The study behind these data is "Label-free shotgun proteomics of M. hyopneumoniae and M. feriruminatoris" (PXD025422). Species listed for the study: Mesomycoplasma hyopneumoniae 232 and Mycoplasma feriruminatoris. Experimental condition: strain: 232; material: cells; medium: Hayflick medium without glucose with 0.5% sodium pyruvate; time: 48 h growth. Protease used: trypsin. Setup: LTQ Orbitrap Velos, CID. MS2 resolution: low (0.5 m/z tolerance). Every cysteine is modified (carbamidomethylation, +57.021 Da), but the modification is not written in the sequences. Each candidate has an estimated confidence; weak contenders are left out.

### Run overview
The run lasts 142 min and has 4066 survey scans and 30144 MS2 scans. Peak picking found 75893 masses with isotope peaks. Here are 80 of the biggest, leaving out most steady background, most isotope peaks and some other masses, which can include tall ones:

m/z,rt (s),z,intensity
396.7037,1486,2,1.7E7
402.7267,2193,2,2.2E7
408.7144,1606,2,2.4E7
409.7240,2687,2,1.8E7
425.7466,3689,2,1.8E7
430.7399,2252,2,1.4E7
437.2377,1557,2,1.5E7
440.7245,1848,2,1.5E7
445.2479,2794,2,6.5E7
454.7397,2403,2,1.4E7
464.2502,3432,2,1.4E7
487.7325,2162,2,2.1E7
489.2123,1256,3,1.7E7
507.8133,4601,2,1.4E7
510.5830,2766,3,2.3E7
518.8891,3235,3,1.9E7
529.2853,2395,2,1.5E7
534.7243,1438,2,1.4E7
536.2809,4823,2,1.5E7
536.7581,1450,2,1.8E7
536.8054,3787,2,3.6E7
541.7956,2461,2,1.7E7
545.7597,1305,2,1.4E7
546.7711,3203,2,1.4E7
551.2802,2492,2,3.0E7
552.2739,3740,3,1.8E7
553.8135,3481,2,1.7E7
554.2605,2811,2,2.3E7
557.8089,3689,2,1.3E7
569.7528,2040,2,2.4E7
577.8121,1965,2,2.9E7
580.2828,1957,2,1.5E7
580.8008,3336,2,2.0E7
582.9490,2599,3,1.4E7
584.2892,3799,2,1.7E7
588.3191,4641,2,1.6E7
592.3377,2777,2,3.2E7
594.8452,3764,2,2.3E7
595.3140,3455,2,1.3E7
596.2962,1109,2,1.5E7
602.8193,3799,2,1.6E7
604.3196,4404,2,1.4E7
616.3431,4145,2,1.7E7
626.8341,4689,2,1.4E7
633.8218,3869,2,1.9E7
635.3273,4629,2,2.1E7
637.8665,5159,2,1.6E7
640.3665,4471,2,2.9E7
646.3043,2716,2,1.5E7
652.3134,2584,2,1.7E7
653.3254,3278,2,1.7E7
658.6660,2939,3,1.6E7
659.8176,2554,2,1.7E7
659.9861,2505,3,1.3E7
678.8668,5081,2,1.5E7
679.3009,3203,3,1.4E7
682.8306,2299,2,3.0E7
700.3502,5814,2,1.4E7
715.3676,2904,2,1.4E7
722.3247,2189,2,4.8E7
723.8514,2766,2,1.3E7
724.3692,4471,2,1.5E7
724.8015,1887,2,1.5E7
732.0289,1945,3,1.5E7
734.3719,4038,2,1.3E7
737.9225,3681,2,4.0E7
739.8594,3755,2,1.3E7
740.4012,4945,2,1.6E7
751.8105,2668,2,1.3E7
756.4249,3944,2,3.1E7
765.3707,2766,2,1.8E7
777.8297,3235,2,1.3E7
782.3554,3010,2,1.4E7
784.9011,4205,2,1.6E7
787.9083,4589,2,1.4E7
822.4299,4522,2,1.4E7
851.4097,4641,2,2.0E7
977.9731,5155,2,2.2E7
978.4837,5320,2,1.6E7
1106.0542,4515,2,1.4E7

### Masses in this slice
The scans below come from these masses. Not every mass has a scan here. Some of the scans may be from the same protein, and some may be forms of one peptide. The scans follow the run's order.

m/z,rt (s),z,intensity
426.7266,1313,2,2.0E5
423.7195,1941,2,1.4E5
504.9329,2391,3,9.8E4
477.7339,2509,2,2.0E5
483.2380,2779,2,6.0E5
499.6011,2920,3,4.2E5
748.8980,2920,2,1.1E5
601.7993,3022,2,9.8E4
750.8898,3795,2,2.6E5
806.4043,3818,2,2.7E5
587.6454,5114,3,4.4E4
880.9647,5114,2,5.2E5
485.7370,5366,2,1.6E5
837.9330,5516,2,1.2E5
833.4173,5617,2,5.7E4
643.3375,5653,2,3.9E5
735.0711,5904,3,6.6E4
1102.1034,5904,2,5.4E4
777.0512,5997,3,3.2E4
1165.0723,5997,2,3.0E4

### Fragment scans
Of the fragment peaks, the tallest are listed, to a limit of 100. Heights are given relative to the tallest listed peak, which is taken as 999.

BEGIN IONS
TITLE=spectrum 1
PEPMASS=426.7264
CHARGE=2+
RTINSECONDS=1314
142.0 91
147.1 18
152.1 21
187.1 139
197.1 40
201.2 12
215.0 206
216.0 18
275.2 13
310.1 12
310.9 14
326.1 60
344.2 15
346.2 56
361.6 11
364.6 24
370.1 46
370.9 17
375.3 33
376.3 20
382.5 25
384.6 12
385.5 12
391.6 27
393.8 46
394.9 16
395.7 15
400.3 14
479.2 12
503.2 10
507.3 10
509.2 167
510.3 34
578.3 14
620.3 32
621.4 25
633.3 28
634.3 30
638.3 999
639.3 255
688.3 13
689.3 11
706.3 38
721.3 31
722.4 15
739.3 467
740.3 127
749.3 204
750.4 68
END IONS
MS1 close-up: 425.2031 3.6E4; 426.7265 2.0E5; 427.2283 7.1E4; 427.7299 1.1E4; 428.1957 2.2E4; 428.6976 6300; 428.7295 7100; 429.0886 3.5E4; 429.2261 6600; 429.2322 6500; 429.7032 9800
Match: ITEYAQK, probability 99%
Peak labels:
  187.1 a2
  197.1 b2-H2O
  215.0 b2
  326.1 b3-H2O
  346.2 y3
  370.1 y6++
  509.2 y4
  510.3 y4 isotope
  620.3 y5-H2O
  638.3 y5
  639.3 y5 isotope
  706.3 b6
  721.3 y6-H2O
  739.3 y6
  740.3 y6 isotope

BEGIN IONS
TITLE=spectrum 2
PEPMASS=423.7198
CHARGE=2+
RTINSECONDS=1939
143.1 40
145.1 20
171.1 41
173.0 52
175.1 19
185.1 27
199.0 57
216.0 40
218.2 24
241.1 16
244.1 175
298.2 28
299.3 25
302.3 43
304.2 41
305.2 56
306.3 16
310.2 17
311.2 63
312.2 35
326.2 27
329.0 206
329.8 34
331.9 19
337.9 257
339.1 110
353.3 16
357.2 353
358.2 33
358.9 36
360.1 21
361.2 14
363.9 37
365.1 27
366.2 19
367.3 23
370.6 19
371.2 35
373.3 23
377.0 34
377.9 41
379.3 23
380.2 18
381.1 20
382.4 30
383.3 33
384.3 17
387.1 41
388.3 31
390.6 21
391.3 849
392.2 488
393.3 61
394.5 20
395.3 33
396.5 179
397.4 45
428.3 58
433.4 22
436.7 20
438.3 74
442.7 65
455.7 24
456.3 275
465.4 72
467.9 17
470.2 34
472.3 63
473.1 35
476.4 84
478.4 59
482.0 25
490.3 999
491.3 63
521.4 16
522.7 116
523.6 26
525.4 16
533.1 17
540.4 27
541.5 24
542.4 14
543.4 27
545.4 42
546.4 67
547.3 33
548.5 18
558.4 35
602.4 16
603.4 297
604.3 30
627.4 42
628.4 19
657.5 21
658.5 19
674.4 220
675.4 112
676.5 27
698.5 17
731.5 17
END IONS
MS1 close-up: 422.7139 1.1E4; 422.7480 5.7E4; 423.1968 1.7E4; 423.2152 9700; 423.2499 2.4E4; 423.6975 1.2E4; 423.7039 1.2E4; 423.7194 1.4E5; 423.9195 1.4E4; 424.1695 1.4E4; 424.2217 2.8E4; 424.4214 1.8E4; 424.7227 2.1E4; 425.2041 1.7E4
Match: N(deam)GALVSER, probability 99%
Peak labels:
  173.0 b2
  244.1 b3
  304.2 y2
  337.9 y6++
  339.1 b4-H2O
  357.2 b4
  358.2 b4 isotope
  391.3 y3
  438.3 b5-H2O
  456.3 b5
  472.3 y4-H2O
  490.3 y4
  491.3 y4 isotope
  543.4 b6
  603.4 y5
  604.3 y5 isotope
  674.4 y6
  675.4 y6 isotope

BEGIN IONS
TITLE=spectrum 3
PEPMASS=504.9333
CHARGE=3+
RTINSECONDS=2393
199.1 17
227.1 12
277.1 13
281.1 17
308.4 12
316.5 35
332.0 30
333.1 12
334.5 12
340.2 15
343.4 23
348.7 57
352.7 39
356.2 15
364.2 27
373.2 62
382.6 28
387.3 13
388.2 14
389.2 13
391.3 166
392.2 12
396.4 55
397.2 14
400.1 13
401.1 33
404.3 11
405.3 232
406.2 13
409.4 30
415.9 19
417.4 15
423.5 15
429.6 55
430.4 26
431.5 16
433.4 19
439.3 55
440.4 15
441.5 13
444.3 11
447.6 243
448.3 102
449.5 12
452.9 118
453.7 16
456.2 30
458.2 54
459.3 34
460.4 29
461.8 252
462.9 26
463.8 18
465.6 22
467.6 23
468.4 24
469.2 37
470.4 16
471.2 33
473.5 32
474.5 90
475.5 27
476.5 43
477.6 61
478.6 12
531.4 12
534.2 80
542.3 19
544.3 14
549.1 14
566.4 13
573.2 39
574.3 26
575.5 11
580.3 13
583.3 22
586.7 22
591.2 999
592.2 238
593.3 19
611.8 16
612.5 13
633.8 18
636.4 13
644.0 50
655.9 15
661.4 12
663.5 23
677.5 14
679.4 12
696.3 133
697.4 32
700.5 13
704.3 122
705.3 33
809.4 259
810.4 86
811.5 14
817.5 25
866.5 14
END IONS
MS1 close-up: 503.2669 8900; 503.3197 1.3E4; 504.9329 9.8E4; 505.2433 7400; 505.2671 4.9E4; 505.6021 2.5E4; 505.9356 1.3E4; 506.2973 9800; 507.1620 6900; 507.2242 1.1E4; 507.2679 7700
Match: IIHQGM(ox)LLGSDGQK, probability 99%
Peak labels:
  352.7 y7++
  364.2 b3
  405.3 b7++
  409.4 y8++
  452.9 b8-H2O++
  461.8 b8++
  534.2 y5
  573.2 y6-H2O
  591.2 y6
  592.2 y6 isotope
  696.3 b6
  697.4 b6 isotope
  704.3 y7
  705.3 y7 isotope
  809.4 b7
  810.4 b7 isotope
  817.5 y8

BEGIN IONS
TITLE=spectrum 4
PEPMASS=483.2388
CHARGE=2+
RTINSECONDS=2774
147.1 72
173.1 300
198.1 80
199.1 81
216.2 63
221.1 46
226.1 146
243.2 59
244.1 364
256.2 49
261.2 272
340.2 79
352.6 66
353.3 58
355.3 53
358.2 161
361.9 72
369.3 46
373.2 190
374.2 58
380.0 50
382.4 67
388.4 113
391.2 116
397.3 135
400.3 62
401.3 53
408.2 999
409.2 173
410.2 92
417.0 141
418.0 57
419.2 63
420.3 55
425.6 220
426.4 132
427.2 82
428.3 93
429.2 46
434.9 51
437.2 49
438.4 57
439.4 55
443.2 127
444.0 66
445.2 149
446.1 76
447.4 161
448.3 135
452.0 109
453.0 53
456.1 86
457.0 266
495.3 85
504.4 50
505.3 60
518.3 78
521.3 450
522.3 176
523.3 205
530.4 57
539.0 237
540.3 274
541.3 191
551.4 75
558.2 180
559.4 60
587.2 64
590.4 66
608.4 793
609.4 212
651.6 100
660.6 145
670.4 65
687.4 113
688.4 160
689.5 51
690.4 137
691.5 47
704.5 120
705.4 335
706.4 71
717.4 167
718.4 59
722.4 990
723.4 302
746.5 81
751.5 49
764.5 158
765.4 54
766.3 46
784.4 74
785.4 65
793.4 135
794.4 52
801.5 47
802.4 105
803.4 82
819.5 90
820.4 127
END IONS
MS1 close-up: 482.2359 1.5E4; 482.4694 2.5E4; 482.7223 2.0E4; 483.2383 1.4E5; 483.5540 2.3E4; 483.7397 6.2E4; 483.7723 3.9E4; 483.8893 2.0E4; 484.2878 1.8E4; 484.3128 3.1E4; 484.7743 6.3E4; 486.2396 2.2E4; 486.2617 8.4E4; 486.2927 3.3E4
Match: DGANSIFNK, probability 99%
Peak labels:
  147.1 y1
  173.1 b2
  216.2 a3
  226.1 b3-H2O
  243.2 y2-H2O
  244.1 b3
  261.2 y2
  340.2 b4-H2O
  358.2 b4
  391.2 y3-NH3
  397.3 y7++
  408.2 y3
  409.2 y3 isotope
  445.2 b5
  521.3 y4
  522.3 y4 isotope
  540.3 b6-H2O
  558.2 b6
  590.4 y5-H2O
  608.4 y5
  609.4 y5 isotope
  687.4 b7-H2O
  705.4 b7
  706.4 b7 isotope
  722.4 y6
  723.4 y6 isotope
  793.4 y7
  794.4 y7 isotope
  802.4 b8-NH3
  819.5 b8

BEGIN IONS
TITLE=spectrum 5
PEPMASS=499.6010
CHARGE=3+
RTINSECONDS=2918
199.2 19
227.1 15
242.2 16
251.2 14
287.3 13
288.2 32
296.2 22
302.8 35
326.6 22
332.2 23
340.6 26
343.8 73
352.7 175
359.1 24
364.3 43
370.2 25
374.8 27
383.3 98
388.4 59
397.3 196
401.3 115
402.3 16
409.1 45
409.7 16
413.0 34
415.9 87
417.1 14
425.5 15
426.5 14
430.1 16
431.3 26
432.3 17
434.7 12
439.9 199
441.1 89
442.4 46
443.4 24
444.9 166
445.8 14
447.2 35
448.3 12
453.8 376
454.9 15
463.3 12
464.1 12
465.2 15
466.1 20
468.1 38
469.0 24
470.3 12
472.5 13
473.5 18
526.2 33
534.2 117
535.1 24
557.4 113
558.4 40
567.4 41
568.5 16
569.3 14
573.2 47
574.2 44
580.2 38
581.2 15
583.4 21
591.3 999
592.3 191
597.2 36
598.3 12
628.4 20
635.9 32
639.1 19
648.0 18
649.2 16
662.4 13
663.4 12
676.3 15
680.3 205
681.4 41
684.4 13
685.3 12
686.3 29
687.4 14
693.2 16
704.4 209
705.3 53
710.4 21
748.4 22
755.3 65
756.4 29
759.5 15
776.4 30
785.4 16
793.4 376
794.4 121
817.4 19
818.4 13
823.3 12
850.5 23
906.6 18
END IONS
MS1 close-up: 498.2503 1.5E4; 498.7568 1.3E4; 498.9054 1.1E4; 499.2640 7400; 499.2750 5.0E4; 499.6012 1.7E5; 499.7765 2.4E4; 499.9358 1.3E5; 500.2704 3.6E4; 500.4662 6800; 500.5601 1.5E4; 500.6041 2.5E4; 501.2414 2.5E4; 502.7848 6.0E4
Relative to scan 3, this peptide measures about 16.00 Da lighter. The peaks in common include scan 3's b3, y5, y6, y7 and y7++. Moved by the same mass, divided by the ion's charge: scan 3's b6 to 680.3, b7 to 793.4, b7++ to 397.3, b8++ to 453.8.
Match: IIHQGMLLGSDGQK, probability 99%
Peak labels:
  296.2 y6++
  332.2 y3
  352.7 y7++
  364.3 b3
  397.3 b7++
  444.9 b8-H2O++
  447.2 y4
  448.3 y4 isotope
  453.8 b8++
  534.2 y5
  535.1 y5 isotope
  567.4 y11++
  573.2 y6-H2O
  583.4 b11++
  591.3 y6
  592.3 y6 isotope
  635.9 y12++
  680.3 b6
  681.4 b6 isotope
  686.3 y7-H2O
  687.4 y7-H2O isotope
  704.4 y7
  705.3 y7 isotope
  776.4 b7-NH3
  793.4 b7
  794.4 b7 isotope

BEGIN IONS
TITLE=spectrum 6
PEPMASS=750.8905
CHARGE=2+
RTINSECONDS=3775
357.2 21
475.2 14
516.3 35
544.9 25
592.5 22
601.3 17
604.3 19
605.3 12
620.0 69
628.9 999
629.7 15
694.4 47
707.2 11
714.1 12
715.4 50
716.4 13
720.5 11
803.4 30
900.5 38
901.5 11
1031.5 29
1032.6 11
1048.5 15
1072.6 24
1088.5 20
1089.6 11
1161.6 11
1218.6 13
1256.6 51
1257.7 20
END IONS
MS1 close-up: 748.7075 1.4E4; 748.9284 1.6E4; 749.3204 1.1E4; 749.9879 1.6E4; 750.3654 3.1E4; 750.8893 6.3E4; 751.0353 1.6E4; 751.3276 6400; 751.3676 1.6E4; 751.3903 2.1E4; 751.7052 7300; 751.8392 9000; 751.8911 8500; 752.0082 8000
Match: IMPSGDGQSPLASIK, probability 90%
Peak labels:
  601.3 b6
  620.0 y13-H2O++
  628.9 y13++
  694.4 y14++
  715.4 y7
  716.4 y7 isotope
  900.5 y9
  901.5 y9 isotope
  1072.6 y11
  1256.6 y13
  1257.7 y13 isotope

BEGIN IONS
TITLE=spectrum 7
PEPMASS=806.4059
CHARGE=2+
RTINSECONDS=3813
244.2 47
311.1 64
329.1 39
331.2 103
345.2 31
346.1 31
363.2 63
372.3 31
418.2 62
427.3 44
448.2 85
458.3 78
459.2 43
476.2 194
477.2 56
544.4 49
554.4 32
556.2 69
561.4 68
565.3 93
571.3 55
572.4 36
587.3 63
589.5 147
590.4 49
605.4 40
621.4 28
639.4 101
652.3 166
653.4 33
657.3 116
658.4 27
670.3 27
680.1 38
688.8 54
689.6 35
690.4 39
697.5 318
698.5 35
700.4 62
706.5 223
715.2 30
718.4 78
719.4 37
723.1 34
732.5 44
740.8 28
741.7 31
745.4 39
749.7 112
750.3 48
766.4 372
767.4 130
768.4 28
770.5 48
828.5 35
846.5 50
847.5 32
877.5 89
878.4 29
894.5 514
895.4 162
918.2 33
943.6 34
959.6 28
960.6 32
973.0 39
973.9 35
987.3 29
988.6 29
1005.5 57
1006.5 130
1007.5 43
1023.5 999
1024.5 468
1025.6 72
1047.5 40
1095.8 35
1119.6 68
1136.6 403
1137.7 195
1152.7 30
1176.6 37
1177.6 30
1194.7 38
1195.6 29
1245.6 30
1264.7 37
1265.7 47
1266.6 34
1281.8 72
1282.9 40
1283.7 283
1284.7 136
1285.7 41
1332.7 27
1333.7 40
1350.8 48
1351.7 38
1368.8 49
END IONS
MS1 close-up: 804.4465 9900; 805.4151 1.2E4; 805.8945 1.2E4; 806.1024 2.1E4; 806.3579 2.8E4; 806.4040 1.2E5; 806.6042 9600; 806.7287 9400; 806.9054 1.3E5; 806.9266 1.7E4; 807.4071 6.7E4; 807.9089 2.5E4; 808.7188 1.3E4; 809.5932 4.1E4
Match: ISQFIEQNSFSSPK, probability 99%
Peak labels:
  244.2 y2
  311.1 b3-H2O
  329.1 b3
  331.2 y3
  418.2 y4
  448.2 a4 or y8++
  458.3 b4-H2O
  476.2 b4
  477.2 b4 isotope
  561.4 a5
  565.3 y5
  571.3 b5-H2O
  589.5 b5
  590.4 b5 isotope
  652.3 y6
  653.4 y6 isotope
  690.4 a6
  697.5 y12-H2O++
  700.4 b6-H2O
  706.5 y12++
  718.4 b6
  719.4 b6 isotope
  749.7 y13++
  766.4 y7
  767.4 y7 isotope
  828.5 b7-H2O
  846.5 b7
  847.5 b7 isotope
  877.5 y8-NH3
  878.4 y8-NH3 isotope
  894.5 y8
  895.4 y8 isotope
  960.6 b8
  1005.5 y9-H2O
  1006.5 y9-NH3
  1007.5 y9-NH3 isotope
  1023.5 y9
  1024.5 y9 isotope
  1047.5 b9
  1119.6 y10-NH3
  1136.6 y10
  1137.7 y10 isotope
  1176.6 b10-H2O
  1194.7 b10
  1195.6 b10 isotope
  1264.7 b11-NH3
  1265.7 y11-H2O
  1281.8 b11
  1282.9 b11 isotope
  1283.7 y11
  1284.7 y11 isotope
  1368.8 b12

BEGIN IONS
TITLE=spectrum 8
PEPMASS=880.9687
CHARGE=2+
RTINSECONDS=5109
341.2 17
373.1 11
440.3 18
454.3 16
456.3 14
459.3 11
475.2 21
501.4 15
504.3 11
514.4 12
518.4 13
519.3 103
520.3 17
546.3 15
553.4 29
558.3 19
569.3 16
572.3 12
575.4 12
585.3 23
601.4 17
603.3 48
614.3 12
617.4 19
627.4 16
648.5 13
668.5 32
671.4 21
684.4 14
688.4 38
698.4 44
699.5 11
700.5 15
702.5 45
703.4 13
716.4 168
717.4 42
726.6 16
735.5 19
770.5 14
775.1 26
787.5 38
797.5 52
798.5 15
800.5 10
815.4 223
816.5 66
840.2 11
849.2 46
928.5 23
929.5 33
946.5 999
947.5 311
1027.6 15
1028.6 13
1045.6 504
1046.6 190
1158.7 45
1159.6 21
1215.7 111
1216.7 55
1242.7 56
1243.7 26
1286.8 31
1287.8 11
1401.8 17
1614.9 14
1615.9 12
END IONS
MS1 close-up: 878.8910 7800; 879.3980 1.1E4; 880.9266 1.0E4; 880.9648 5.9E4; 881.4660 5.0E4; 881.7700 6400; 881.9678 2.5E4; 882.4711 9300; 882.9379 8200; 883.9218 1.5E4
Match: VLFDAGIVPNSEPFQK, probability 99%
Peak labels:
  475.2 b4
  519.3 y4
  520.3 y4 isotope
  585.3 b6-H2O
  603.3 b6
  688.4 a7
  698.4 b7-H2O
  699.5 b7-H2O isotope
  716.4 b7
  775.1 y14++
  787.5 a8
  797.5 b8-H2O
  798.5 b8-H2O isotope
  815.4 b8
  816.5 b8 isotope
  928.5 y8-H2O
  929.5 y8-NH3
  946.5 y8
  947.5 y8 isotope
  1045.6 y9
  1046.6 y9 isotope
  1158.7 y10
  1159.6 y10 isotope
  1215.7 y11
  1216.7 y11 isotope
  1242.7 b12
  1243.7 b12 isotope
  1286.8 y12
  1287.8 y12 isotope

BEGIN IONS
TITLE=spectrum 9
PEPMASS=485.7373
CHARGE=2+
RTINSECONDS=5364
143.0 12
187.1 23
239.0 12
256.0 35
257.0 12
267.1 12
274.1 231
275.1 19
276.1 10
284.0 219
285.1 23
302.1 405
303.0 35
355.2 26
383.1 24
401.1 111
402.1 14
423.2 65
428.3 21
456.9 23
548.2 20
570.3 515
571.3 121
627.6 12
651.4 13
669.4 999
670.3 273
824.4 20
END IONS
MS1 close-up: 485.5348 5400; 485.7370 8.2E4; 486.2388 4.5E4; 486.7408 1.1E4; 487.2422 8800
Match: DWVFFEK, probability 99%
Peak labels:
  274.1 a2
  284.0 b2-H2O
  302.1 b2
  383.1 b3-H2O
  401.1 b3
  402.1 b3 isotope
  423.2 y3
  428.3 y6++
  548.2 b4
  570.3 y4
  571.3 y4 isotope
  651.4 y5-H2O
  669.4 y5
  670.3 y5 isotope
  824.4 b6

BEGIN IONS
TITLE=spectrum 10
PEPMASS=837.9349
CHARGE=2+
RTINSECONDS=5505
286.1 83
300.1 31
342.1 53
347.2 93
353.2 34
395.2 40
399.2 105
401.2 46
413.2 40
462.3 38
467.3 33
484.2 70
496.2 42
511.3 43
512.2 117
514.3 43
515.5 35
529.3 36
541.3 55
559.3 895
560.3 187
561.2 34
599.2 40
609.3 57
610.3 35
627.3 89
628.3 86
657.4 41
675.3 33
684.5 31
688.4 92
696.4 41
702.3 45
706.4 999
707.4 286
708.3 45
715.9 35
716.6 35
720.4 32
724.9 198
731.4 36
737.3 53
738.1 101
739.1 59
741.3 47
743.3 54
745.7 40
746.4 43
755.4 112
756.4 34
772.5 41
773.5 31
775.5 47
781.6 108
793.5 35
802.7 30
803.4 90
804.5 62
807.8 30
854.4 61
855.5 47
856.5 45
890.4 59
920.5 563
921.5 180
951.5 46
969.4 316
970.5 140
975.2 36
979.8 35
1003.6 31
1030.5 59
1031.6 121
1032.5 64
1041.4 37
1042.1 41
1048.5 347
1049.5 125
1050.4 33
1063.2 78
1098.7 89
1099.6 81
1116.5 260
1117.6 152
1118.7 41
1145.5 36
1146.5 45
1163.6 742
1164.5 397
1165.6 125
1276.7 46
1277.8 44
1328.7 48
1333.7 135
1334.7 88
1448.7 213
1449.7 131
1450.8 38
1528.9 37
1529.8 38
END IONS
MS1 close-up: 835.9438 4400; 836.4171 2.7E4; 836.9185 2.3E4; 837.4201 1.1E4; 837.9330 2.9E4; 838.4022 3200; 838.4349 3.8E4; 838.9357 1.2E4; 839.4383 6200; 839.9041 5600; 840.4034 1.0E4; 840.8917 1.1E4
Match: LLDGLDQVDFPDSLK, probability 99%
Peak labels:
  342.1 b3
  347.2 y3
  399.2 b4
  462.3 y4
  484.2 a5
  512.2 b5
  541.3 y5-H2O
  559.3 y5
  560.3 y5 isotope
  599.2 a6
  609.3 b6-H2O
  627.3 b6
  688.4 y6-H2O
  706.4 y6
  707.4 y6 isotope
  724.9 y13++
  737.3 b7-H2O
  755.4 b7
  756.4 b7 isotope
  781.6 y14++
  803.4 y7-H2O
  854.4 b8
  920.5 y8
  921.5 y8 isotope
  969.4 b9
  970.5 b9 isotope
  1030.5 y9-H2O
  1031.6 y9-NH3
  1032.5 y9-NH3 isotope
  1048.5 y9
  1049.5 y9 isotope
  1116.5 b10
  1117.6 b10 isotope
  1145.5 y10-H2O
  1146.5 y10-NH3
  1163.6 y10
  1164.5 y10 isotope
  1276.7 y11
  1277.8 y11 isotope
  1328.7 b12
  1333.7 y12
  1334.7 y12 isotope
  1448.7 y13
  1449.7 y13 isotope
  1528.9 b14
  1529.8 b14 isotope

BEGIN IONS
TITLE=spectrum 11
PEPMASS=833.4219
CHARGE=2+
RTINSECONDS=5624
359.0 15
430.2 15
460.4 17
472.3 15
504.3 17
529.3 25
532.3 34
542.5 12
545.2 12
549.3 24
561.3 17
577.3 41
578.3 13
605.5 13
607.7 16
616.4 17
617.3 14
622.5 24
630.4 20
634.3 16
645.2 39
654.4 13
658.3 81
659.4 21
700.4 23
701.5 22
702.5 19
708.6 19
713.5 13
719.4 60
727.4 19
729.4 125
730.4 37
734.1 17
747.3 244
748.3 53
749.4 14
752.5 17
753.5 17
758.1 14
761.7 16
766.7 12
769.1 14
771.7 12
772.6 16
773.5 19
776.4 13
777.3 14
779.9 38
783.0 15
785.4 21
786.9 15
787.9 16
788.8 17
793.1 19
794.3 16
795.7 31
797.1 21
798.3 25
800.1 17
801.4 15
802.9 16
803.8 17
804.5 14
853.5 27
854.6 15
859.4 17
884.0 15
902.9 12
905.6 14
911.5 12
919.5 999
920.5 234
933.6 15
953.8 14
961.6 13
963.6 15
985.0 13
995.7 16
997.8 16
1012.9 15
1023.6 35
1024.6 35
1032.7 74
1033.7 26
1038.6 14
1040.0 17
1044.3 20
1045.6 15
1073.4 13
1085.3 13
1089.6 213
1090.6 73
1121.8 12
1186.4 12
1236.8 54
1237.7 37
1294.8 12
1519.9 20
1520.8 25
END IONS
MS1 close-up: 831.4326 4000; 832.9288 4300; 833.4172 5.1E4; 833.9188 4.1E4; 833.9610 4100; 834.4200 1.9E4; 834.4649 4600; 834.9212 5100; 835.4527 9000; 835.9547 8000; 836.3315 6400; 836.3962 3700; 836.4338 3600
Match: GWDAFGLPAEQYAIK, probability 99%
Peak labels:
  549.3 a5
  577.3 b5
  578.3 b5 isotope
  622.5 y5
  719.4 a7
  729.4 b7-H2O
  747.3 b7
  748.3 b7 isotope
  919.5 y8
  920.5 y8 isotope
  1032.7 y9
  1033.7 y9 isotope
  1089.6 y10
  1090.6 y10 isotope

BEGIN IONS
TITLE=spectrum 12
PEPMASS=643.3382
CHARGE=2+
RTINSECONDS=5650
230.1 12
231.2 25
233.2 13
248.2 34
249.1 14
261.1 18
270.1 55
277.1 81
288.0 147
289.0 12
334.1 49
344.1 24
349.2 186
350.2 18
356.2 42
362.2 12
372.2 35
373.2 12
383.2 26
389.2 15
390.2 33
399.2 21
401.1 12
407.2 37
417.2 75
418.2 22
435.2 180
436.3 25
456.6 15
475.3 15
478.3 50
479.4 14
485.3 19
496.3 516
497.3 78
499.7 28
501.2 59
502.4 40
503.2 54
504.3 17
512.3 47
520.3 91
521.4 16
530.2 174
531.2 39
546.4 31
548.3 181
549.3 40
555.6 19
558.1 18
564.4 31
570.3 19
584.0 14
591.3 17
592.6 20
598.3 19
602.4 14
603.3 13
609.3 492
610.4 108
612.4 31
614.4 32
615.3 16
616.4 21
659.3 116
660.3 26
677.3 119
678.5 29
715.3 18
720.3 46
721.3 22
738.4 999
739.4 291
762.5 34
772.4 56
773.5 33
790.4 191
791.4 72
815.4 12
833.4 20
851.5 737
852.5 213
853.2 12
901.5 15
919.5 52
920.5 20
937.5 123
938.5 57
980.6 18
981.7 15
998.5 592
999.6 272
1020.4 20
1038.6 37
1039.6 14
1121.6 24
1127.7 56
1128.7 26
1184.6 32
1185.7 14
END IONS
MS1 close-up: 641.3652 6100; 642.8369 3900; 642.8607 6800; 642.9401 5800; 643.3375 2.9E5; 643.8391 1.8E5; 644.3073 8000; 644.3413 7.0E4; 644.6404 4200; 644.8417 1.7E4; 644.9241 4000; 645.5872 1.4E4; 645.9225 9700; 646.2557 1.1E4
Match: TGEFLEIFTTK, probability 99%
Peak labels:
  231.2 y2-NH3
  248.2 y2
  270.1 b3-H2O
  288.0 b3
  349.2 y3
  350.2 y3 isotope
  407.2 a4
  417.2 b4-H2O
  418.2 b4-H2O isotope
  435.2 b4
  436.3 b4 isotope
  478.3 y4-H2O
  479.4 y4-H2O isotope
  496.3 y4
  497.3 y4 isotope
  520.3 a5
  530.2 b5-H2O
  531.2 b5-H2O isotope
  548.3 b5
  549.3 b5 isotope
  564.4 y9++
  609.3 y5
  610.4 y5 isotope
  659.3 b6-H2O
  660.3 b6-H2O isotope
  677.3 b6
  678.5 b6 isotope
  720.3 y6-H2O
  721.3 y6-H2O isotope
  738.4 y6
  739.4 y6 isotope
  772.4 b7-H2O
  773.5 b7-H2O isotope
  790.4 b7
  791.4 b7 isotope
  851.5 y7
  852.5 y7 isotope
  919.5 b8-H2O
  920.5 b8-H2O isotope
  937.5 b8
  938.5 b8 isotope
  998.5 y8
  999.6 y8 isotope
  1038.6 b9
  1039.6 b9 isotope
  1121.6 b10-H2O
  1127.7 y9
  1128.7 y9 isotope
  1184.6 y10
  1185.7 y10 isotope

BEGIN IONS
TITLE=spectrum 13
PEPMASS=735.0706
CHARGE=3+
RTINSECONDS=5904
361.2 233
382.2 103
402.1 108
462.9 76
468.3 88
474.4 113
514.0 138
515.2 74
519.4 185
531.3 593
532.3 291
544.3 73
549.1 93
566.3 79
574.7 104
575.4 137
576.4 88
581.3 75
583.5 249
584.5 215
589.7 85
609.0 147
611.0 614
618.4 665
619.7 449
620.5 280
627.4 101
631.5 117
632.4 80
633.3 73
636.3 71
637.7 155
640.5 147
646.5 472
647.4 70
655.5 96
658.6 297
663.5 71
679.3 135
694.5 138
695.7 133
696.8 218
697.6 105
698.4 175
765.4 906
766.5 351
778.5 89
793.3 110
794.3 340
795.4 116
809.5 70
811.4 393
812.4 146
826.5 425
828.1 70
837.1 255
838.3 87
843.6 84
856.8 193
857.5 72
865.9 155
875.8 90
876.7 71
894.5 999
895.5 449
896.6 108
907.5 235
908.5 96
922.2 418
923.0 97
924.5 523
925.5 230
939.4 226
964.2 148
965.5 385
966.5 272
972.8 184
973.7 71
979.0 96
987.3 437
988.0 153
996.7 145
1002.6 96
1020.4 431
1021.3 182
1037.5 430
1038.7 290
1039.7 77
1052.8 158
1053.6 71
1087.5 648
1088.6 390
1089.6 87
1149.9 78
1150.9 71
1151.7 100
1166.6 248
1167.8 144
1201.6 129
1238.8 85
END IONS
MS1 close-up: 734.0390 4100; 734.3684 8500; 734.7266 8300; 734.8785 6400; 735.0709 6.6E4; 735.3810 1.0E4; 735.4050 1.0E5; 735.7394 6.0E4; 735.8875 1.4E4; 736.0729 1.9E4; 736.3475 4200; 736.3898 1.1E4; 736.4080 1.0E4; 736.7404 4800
Match: VINQENLLINSAEFSGLTIK, probability 99%
Peak labels:
  361.2 y3
  474.4 y4
  531.3 y5
  566.3 b5-H2O
  611.0 b11-H2O++
  618.4 y6
  619.7 b11++
  640.5 y12++
  646.5 b12-H2O++
  655.5 b12++
  696.8 y13++
  698.4 b6
  765.4 y7
  766.5 y7 isotope
  811.4 b7
  812.4 b7 isotope
  828.1 b15-H2O++
  837.1 b15++
  894.5 y8
  895.5 y8 isotope
  907.5 b8-NH3
  908.5 b8-NH3 isotope
  922.2 b17++
  924.5 b8
  925.5 b8 isotope
  965.5 y9
  966.5 y9 isotope
  972.8 b18++
  1037.5 b9
  1038.7 b9 isotope
  1052.8 y19++
  1166.6 y11
  1167.8 y11 isotope

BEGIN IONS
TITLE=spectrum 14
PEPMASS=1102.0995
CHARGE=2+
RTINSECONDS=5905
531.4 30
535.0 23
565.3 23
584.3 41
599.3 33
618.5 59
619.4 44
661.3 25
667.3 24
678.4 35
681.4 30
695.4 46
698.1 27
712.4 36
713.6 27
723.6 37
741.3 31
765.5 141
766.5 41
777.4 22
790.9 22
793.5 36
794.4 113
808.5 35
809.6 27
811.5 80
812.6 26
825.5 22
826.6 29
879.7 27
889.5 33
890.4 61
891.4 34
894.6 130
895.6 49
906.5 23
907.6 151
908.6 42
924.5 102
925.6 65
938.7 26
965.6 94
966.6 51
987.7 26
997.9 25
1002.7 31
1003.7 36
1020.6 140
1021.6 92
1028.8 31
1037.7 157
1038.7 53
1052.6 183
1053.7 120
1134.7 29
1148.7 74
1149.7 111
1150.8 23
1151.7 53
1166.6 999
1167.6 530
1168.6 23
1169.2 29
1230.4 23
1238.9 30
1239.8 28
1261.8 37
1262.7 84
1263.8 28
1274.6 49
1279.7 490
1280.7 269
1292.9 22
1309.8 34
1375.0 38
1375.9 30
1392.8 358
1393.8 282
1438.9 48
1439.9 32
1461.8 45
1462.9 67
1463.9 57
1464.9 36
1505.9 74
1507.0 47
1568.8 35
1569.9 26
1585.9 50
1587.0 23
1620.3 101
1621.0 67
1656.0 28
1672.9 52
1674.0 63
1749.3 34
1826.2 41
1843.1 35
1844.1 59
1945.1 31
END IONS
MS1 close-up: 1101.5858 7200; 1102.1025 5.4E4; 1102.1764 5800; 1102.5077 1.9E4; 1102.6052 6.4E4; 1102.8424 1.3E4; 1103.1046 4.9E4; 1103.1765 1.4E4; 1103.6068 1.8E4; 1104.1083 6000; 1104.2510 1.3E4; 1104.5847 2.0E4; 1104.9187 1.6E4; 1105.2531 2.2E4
The same neutral mass as scan 13, at another charge and at about the same time. Recurring here: that scan's b8, b9, y5, y6, y7, y8, y9 and y11.
Match: VINQENLLINSAEFSGLTIK, probability 99%
Peak labels:
  531.4 y5
  584.3 b5
  618.5 y6
  681.4 b6-NH3
  765.5 y7
  766.5 y7 isotope
  793.5 b7-H2O
  794.4 b7-NH3
  811.5 b7
  812.6 b7 isotope
  894.6 y8
  895.6 y8 isotope
  906.5 b8-H2O
  907.6 b8-NH3
  908.6 b8-NH3 isotope
  924.5 b8
  925.6 b8 isotope
  965.6 y9
  966.6 y9 isotope
  1020.6 b9-NH3
  1021.6 b9-NH3 isotope
  1037.7 b9
  1038.7 b9 isotope
  1052.6 y10
  1053.7 y10 isotope
  1134.7 b10-NH3
  1148.7 y11-H2O
  1149.7 y11-NH3
  1150.8 y11-NH3 isotope
  1151.7 b10
  1166.6 y11
  1167.6 y11 isotope
  1238.9 b11
  1239.8 b11 isotope
  1261.8 y12-H2O
  1262.7 y12-NH3
  1263.8 y12-NH3 isotope
  1279.7 y12
  1280.7 y12 isotope
  1309.8 b12
  1392.8 y13
  1393.8 y13 isotope
  1438.9 b13
  1439.9 b13 isotope
  1505.9 y14
  1507.0 y14 isotope
  1568.8 b14-NH3
  1569.9 b14-NH3 isotope
  1585.9 b14
  1587.0 b14 isotope
  1656.0 b15-NH3
  1672.9 b15
  1674.0 b15 isotope
  1843.1 b17

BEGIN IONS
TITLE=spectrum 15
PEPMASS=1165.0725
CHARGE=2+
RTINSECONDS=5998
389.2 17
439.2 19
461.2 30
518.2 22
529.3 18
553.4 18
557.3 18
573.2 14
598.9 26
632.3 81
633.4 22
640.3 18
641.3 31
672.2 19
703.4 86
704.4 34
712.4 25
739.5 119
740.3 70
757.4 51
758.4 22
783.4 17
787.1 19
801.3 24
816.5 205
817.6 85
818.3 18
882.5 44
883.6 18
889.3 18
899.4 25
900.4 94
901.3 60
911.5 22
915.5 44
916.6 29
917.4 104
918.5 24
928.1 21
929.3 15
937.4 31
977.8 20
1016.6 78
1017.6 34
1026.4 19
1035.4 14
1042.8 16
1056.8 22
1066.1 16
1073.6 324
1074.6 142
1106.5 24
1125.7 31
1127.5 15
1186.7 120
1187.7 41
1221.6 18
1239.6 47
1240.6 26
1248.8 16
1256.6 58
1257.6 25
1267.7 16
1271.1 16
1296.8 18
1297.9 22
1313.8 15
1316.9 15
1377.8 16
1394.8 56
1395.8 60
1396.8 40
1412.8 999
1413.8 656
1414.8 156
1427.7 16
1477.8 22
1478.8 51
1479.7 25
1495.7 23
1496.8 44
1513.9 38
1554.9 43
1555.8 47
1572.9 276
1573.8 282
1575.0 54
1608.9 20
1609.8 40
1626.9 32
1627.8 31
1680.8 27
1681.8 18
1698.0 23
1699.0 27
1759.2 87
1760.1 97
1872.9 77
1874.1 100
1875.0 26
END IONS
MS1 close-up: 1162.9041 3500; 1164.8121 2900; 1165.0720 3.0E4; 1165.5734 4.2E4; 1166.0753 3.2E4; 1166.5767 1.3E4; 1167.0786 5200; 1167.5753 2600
Match: EVEVNWCPELGTVLANEELK, probability 99%
Peak labels:
  518.2 y4
  632.3 y5
  633.4 y5 isotope
  703.4 y6
  704.4 y6 isotope
  739.5 b6-H2O
  757.4 b6
  758.4 b6 isotope
  816.5 y7
  817.6 y7 isotope
  899.4 b7-H2O
  900.4 b7-NH3
  901.3 b7-NH3 isotope
  915.5 y8
  916.6 y8 isotope
  917.4 b7
  918.5 b7 isotope
  1016.6 y9
  1017.6 y9 isotope
  1073.6 y10
  1074.6 y10 isotope
  1186.7 y11
  1187.7 y11 isotope
  1239.6 b10-NH3
  1240.6 b10-NH3 isotope
  1256.6 b10
  1257.6 b10 isotope
  1297.9 y12-H2O
  1394.8 y13-H2O
  1395.8 y13-NH3
  1412.8 y13
  1413.8 y13 isotope
  1495.7 b13-H2O
  1496.8 b13-NH3
  1513.9 b13
  1554.9 y14-H2O
  1555.8 y14-NH3
  1572.9 y14
  1573.8 y14 isotope
  1609.8 b14-NH3
  1626.9 b14
  1627.8 b14 isotope
  1680.8 b15-NH3
  1681.8 b15-NH3 isotope
  1698.0 b15
  1699.0 b15 isotope
  1872.9 y16
  1874.1 y16 isotope

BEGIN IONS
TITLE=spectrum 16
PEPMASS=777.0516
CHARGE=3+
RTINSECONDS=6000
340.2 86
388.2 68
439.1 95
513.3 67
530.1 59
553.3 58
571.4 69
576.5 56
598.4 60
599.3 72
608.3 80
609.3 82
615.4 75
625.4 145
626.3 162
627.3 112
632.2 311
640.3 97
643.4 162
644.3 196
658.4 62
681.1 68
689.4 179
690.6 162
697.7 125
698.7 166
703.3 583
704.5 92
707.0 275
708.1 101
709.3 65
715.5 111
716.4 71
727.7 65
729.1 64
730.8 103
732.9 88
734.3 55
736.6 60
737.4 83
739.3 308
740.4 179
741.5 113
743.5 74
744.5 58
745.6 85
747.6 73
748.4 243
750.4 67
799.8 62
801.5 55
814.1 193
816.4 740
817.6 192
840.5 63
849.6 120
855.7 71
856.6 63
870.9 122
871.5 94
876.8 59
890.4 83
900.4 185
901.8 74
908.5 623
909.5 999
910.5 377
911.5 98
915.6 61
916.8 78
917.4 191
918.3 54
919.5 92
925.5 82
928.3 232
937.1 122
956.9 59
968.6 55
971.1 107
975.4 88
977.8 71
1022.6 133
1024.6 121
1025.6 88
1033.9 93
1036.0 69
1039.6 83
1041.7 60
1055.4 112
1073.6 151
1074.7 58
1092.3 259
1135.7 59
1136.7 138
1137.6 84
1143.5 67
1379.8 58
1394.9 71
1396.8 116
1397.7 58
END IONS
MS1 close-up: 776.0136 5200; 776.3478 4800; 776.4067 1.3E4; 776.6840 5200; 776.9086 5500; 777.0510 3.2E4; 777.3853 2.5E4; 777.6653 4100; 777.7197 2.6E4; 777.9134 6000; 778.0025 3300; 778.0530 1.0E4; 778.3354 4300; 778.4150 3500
The same neutral mass as scan 15, at another charge and at about the same time. Recurring here: scan 15's b7, y5, y6, y7, y8 and y10.
Match: EVEVNWCPELGTVLANEELK, probability 99%
Peak labels:
  340.2 b3-H2O
  553.3 b5-H2O
  571.4 b5
  632.2 y5
  658.4 y12++
  703.3 y6
  704.5 y6 isotope
  707.0 y13++
  739.3 b6-H2O
  740.4 b6-H2O isotope
  748.4 b13-H2O++
  814.1 b14++
  816.4 y7
  817.6 y7 isotope
  840.5 b15-H2O++
  849.6 b15++
  915.6 y8
  917.4 b7
  918.3 b7 isotope
  937.1 y16++
  971.1 b17++
  1073.6 y10
  1074.7 y10 isotope
  1143.5 b9

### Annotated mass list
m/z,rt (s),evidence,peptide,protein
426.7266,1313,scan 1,ITEYAQK,leuS
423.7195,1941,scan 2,N(deam)GALVSER,leuS
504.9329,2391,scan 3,IIHQGM(ox)LLGSDGQK,leuS
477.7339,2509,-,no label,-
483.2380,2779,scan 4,DGANSIFNK,leuS
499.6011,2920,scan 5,IIHQGMLLGSDGQK,leuS
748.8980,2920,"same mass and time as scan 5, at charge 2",IIHQGMLLGSDGQK,leuS
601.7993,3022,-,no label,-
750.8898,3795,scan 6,IMPSGDGQSPLASIK,leuS
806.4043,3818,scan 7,ISQFIEQNSFSSPK,leuS
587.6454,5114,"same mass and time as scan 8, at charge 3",VLFDAGIVPNSEPFQK,leuS
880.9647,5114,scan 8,VLFDAGIVPNSEPFQK,leuS
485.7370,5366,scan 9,DWVFFEK,leuS
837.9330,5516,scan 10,LLDGLDQVDFPDSLK,leuS
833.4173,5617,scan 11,GWDAFGLPAEQYAIK,leuS
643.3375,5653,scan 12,TGEFLEIFTTK,leuS
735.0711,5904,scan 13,VINQENLLINSAEFSGLTIK,leuS
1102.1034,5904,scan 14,VINQENLLINSAEFSGLTIK,leuS
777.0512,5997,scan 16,EVEVNWCPELGTVLANEELK,leuS
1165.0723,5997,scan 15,EVEVNWCPELGTVLANEELK,leuS

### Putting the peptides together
- Scans 1, 2, 3, 4, 5, 6, 7, 8, 9, 10, 11, 12, 13, 14, 15 and 16: 13 peptides of Leucine--tRNA ligase (leuS, Q5ZZP0, Mesomycoplasma hyopneumoniae). These scans cover residues 40-54, 115-134, 138-145, 162-183, 205-215, 244-257, 321-349, 404-425 and 499-528 of its 755 residues.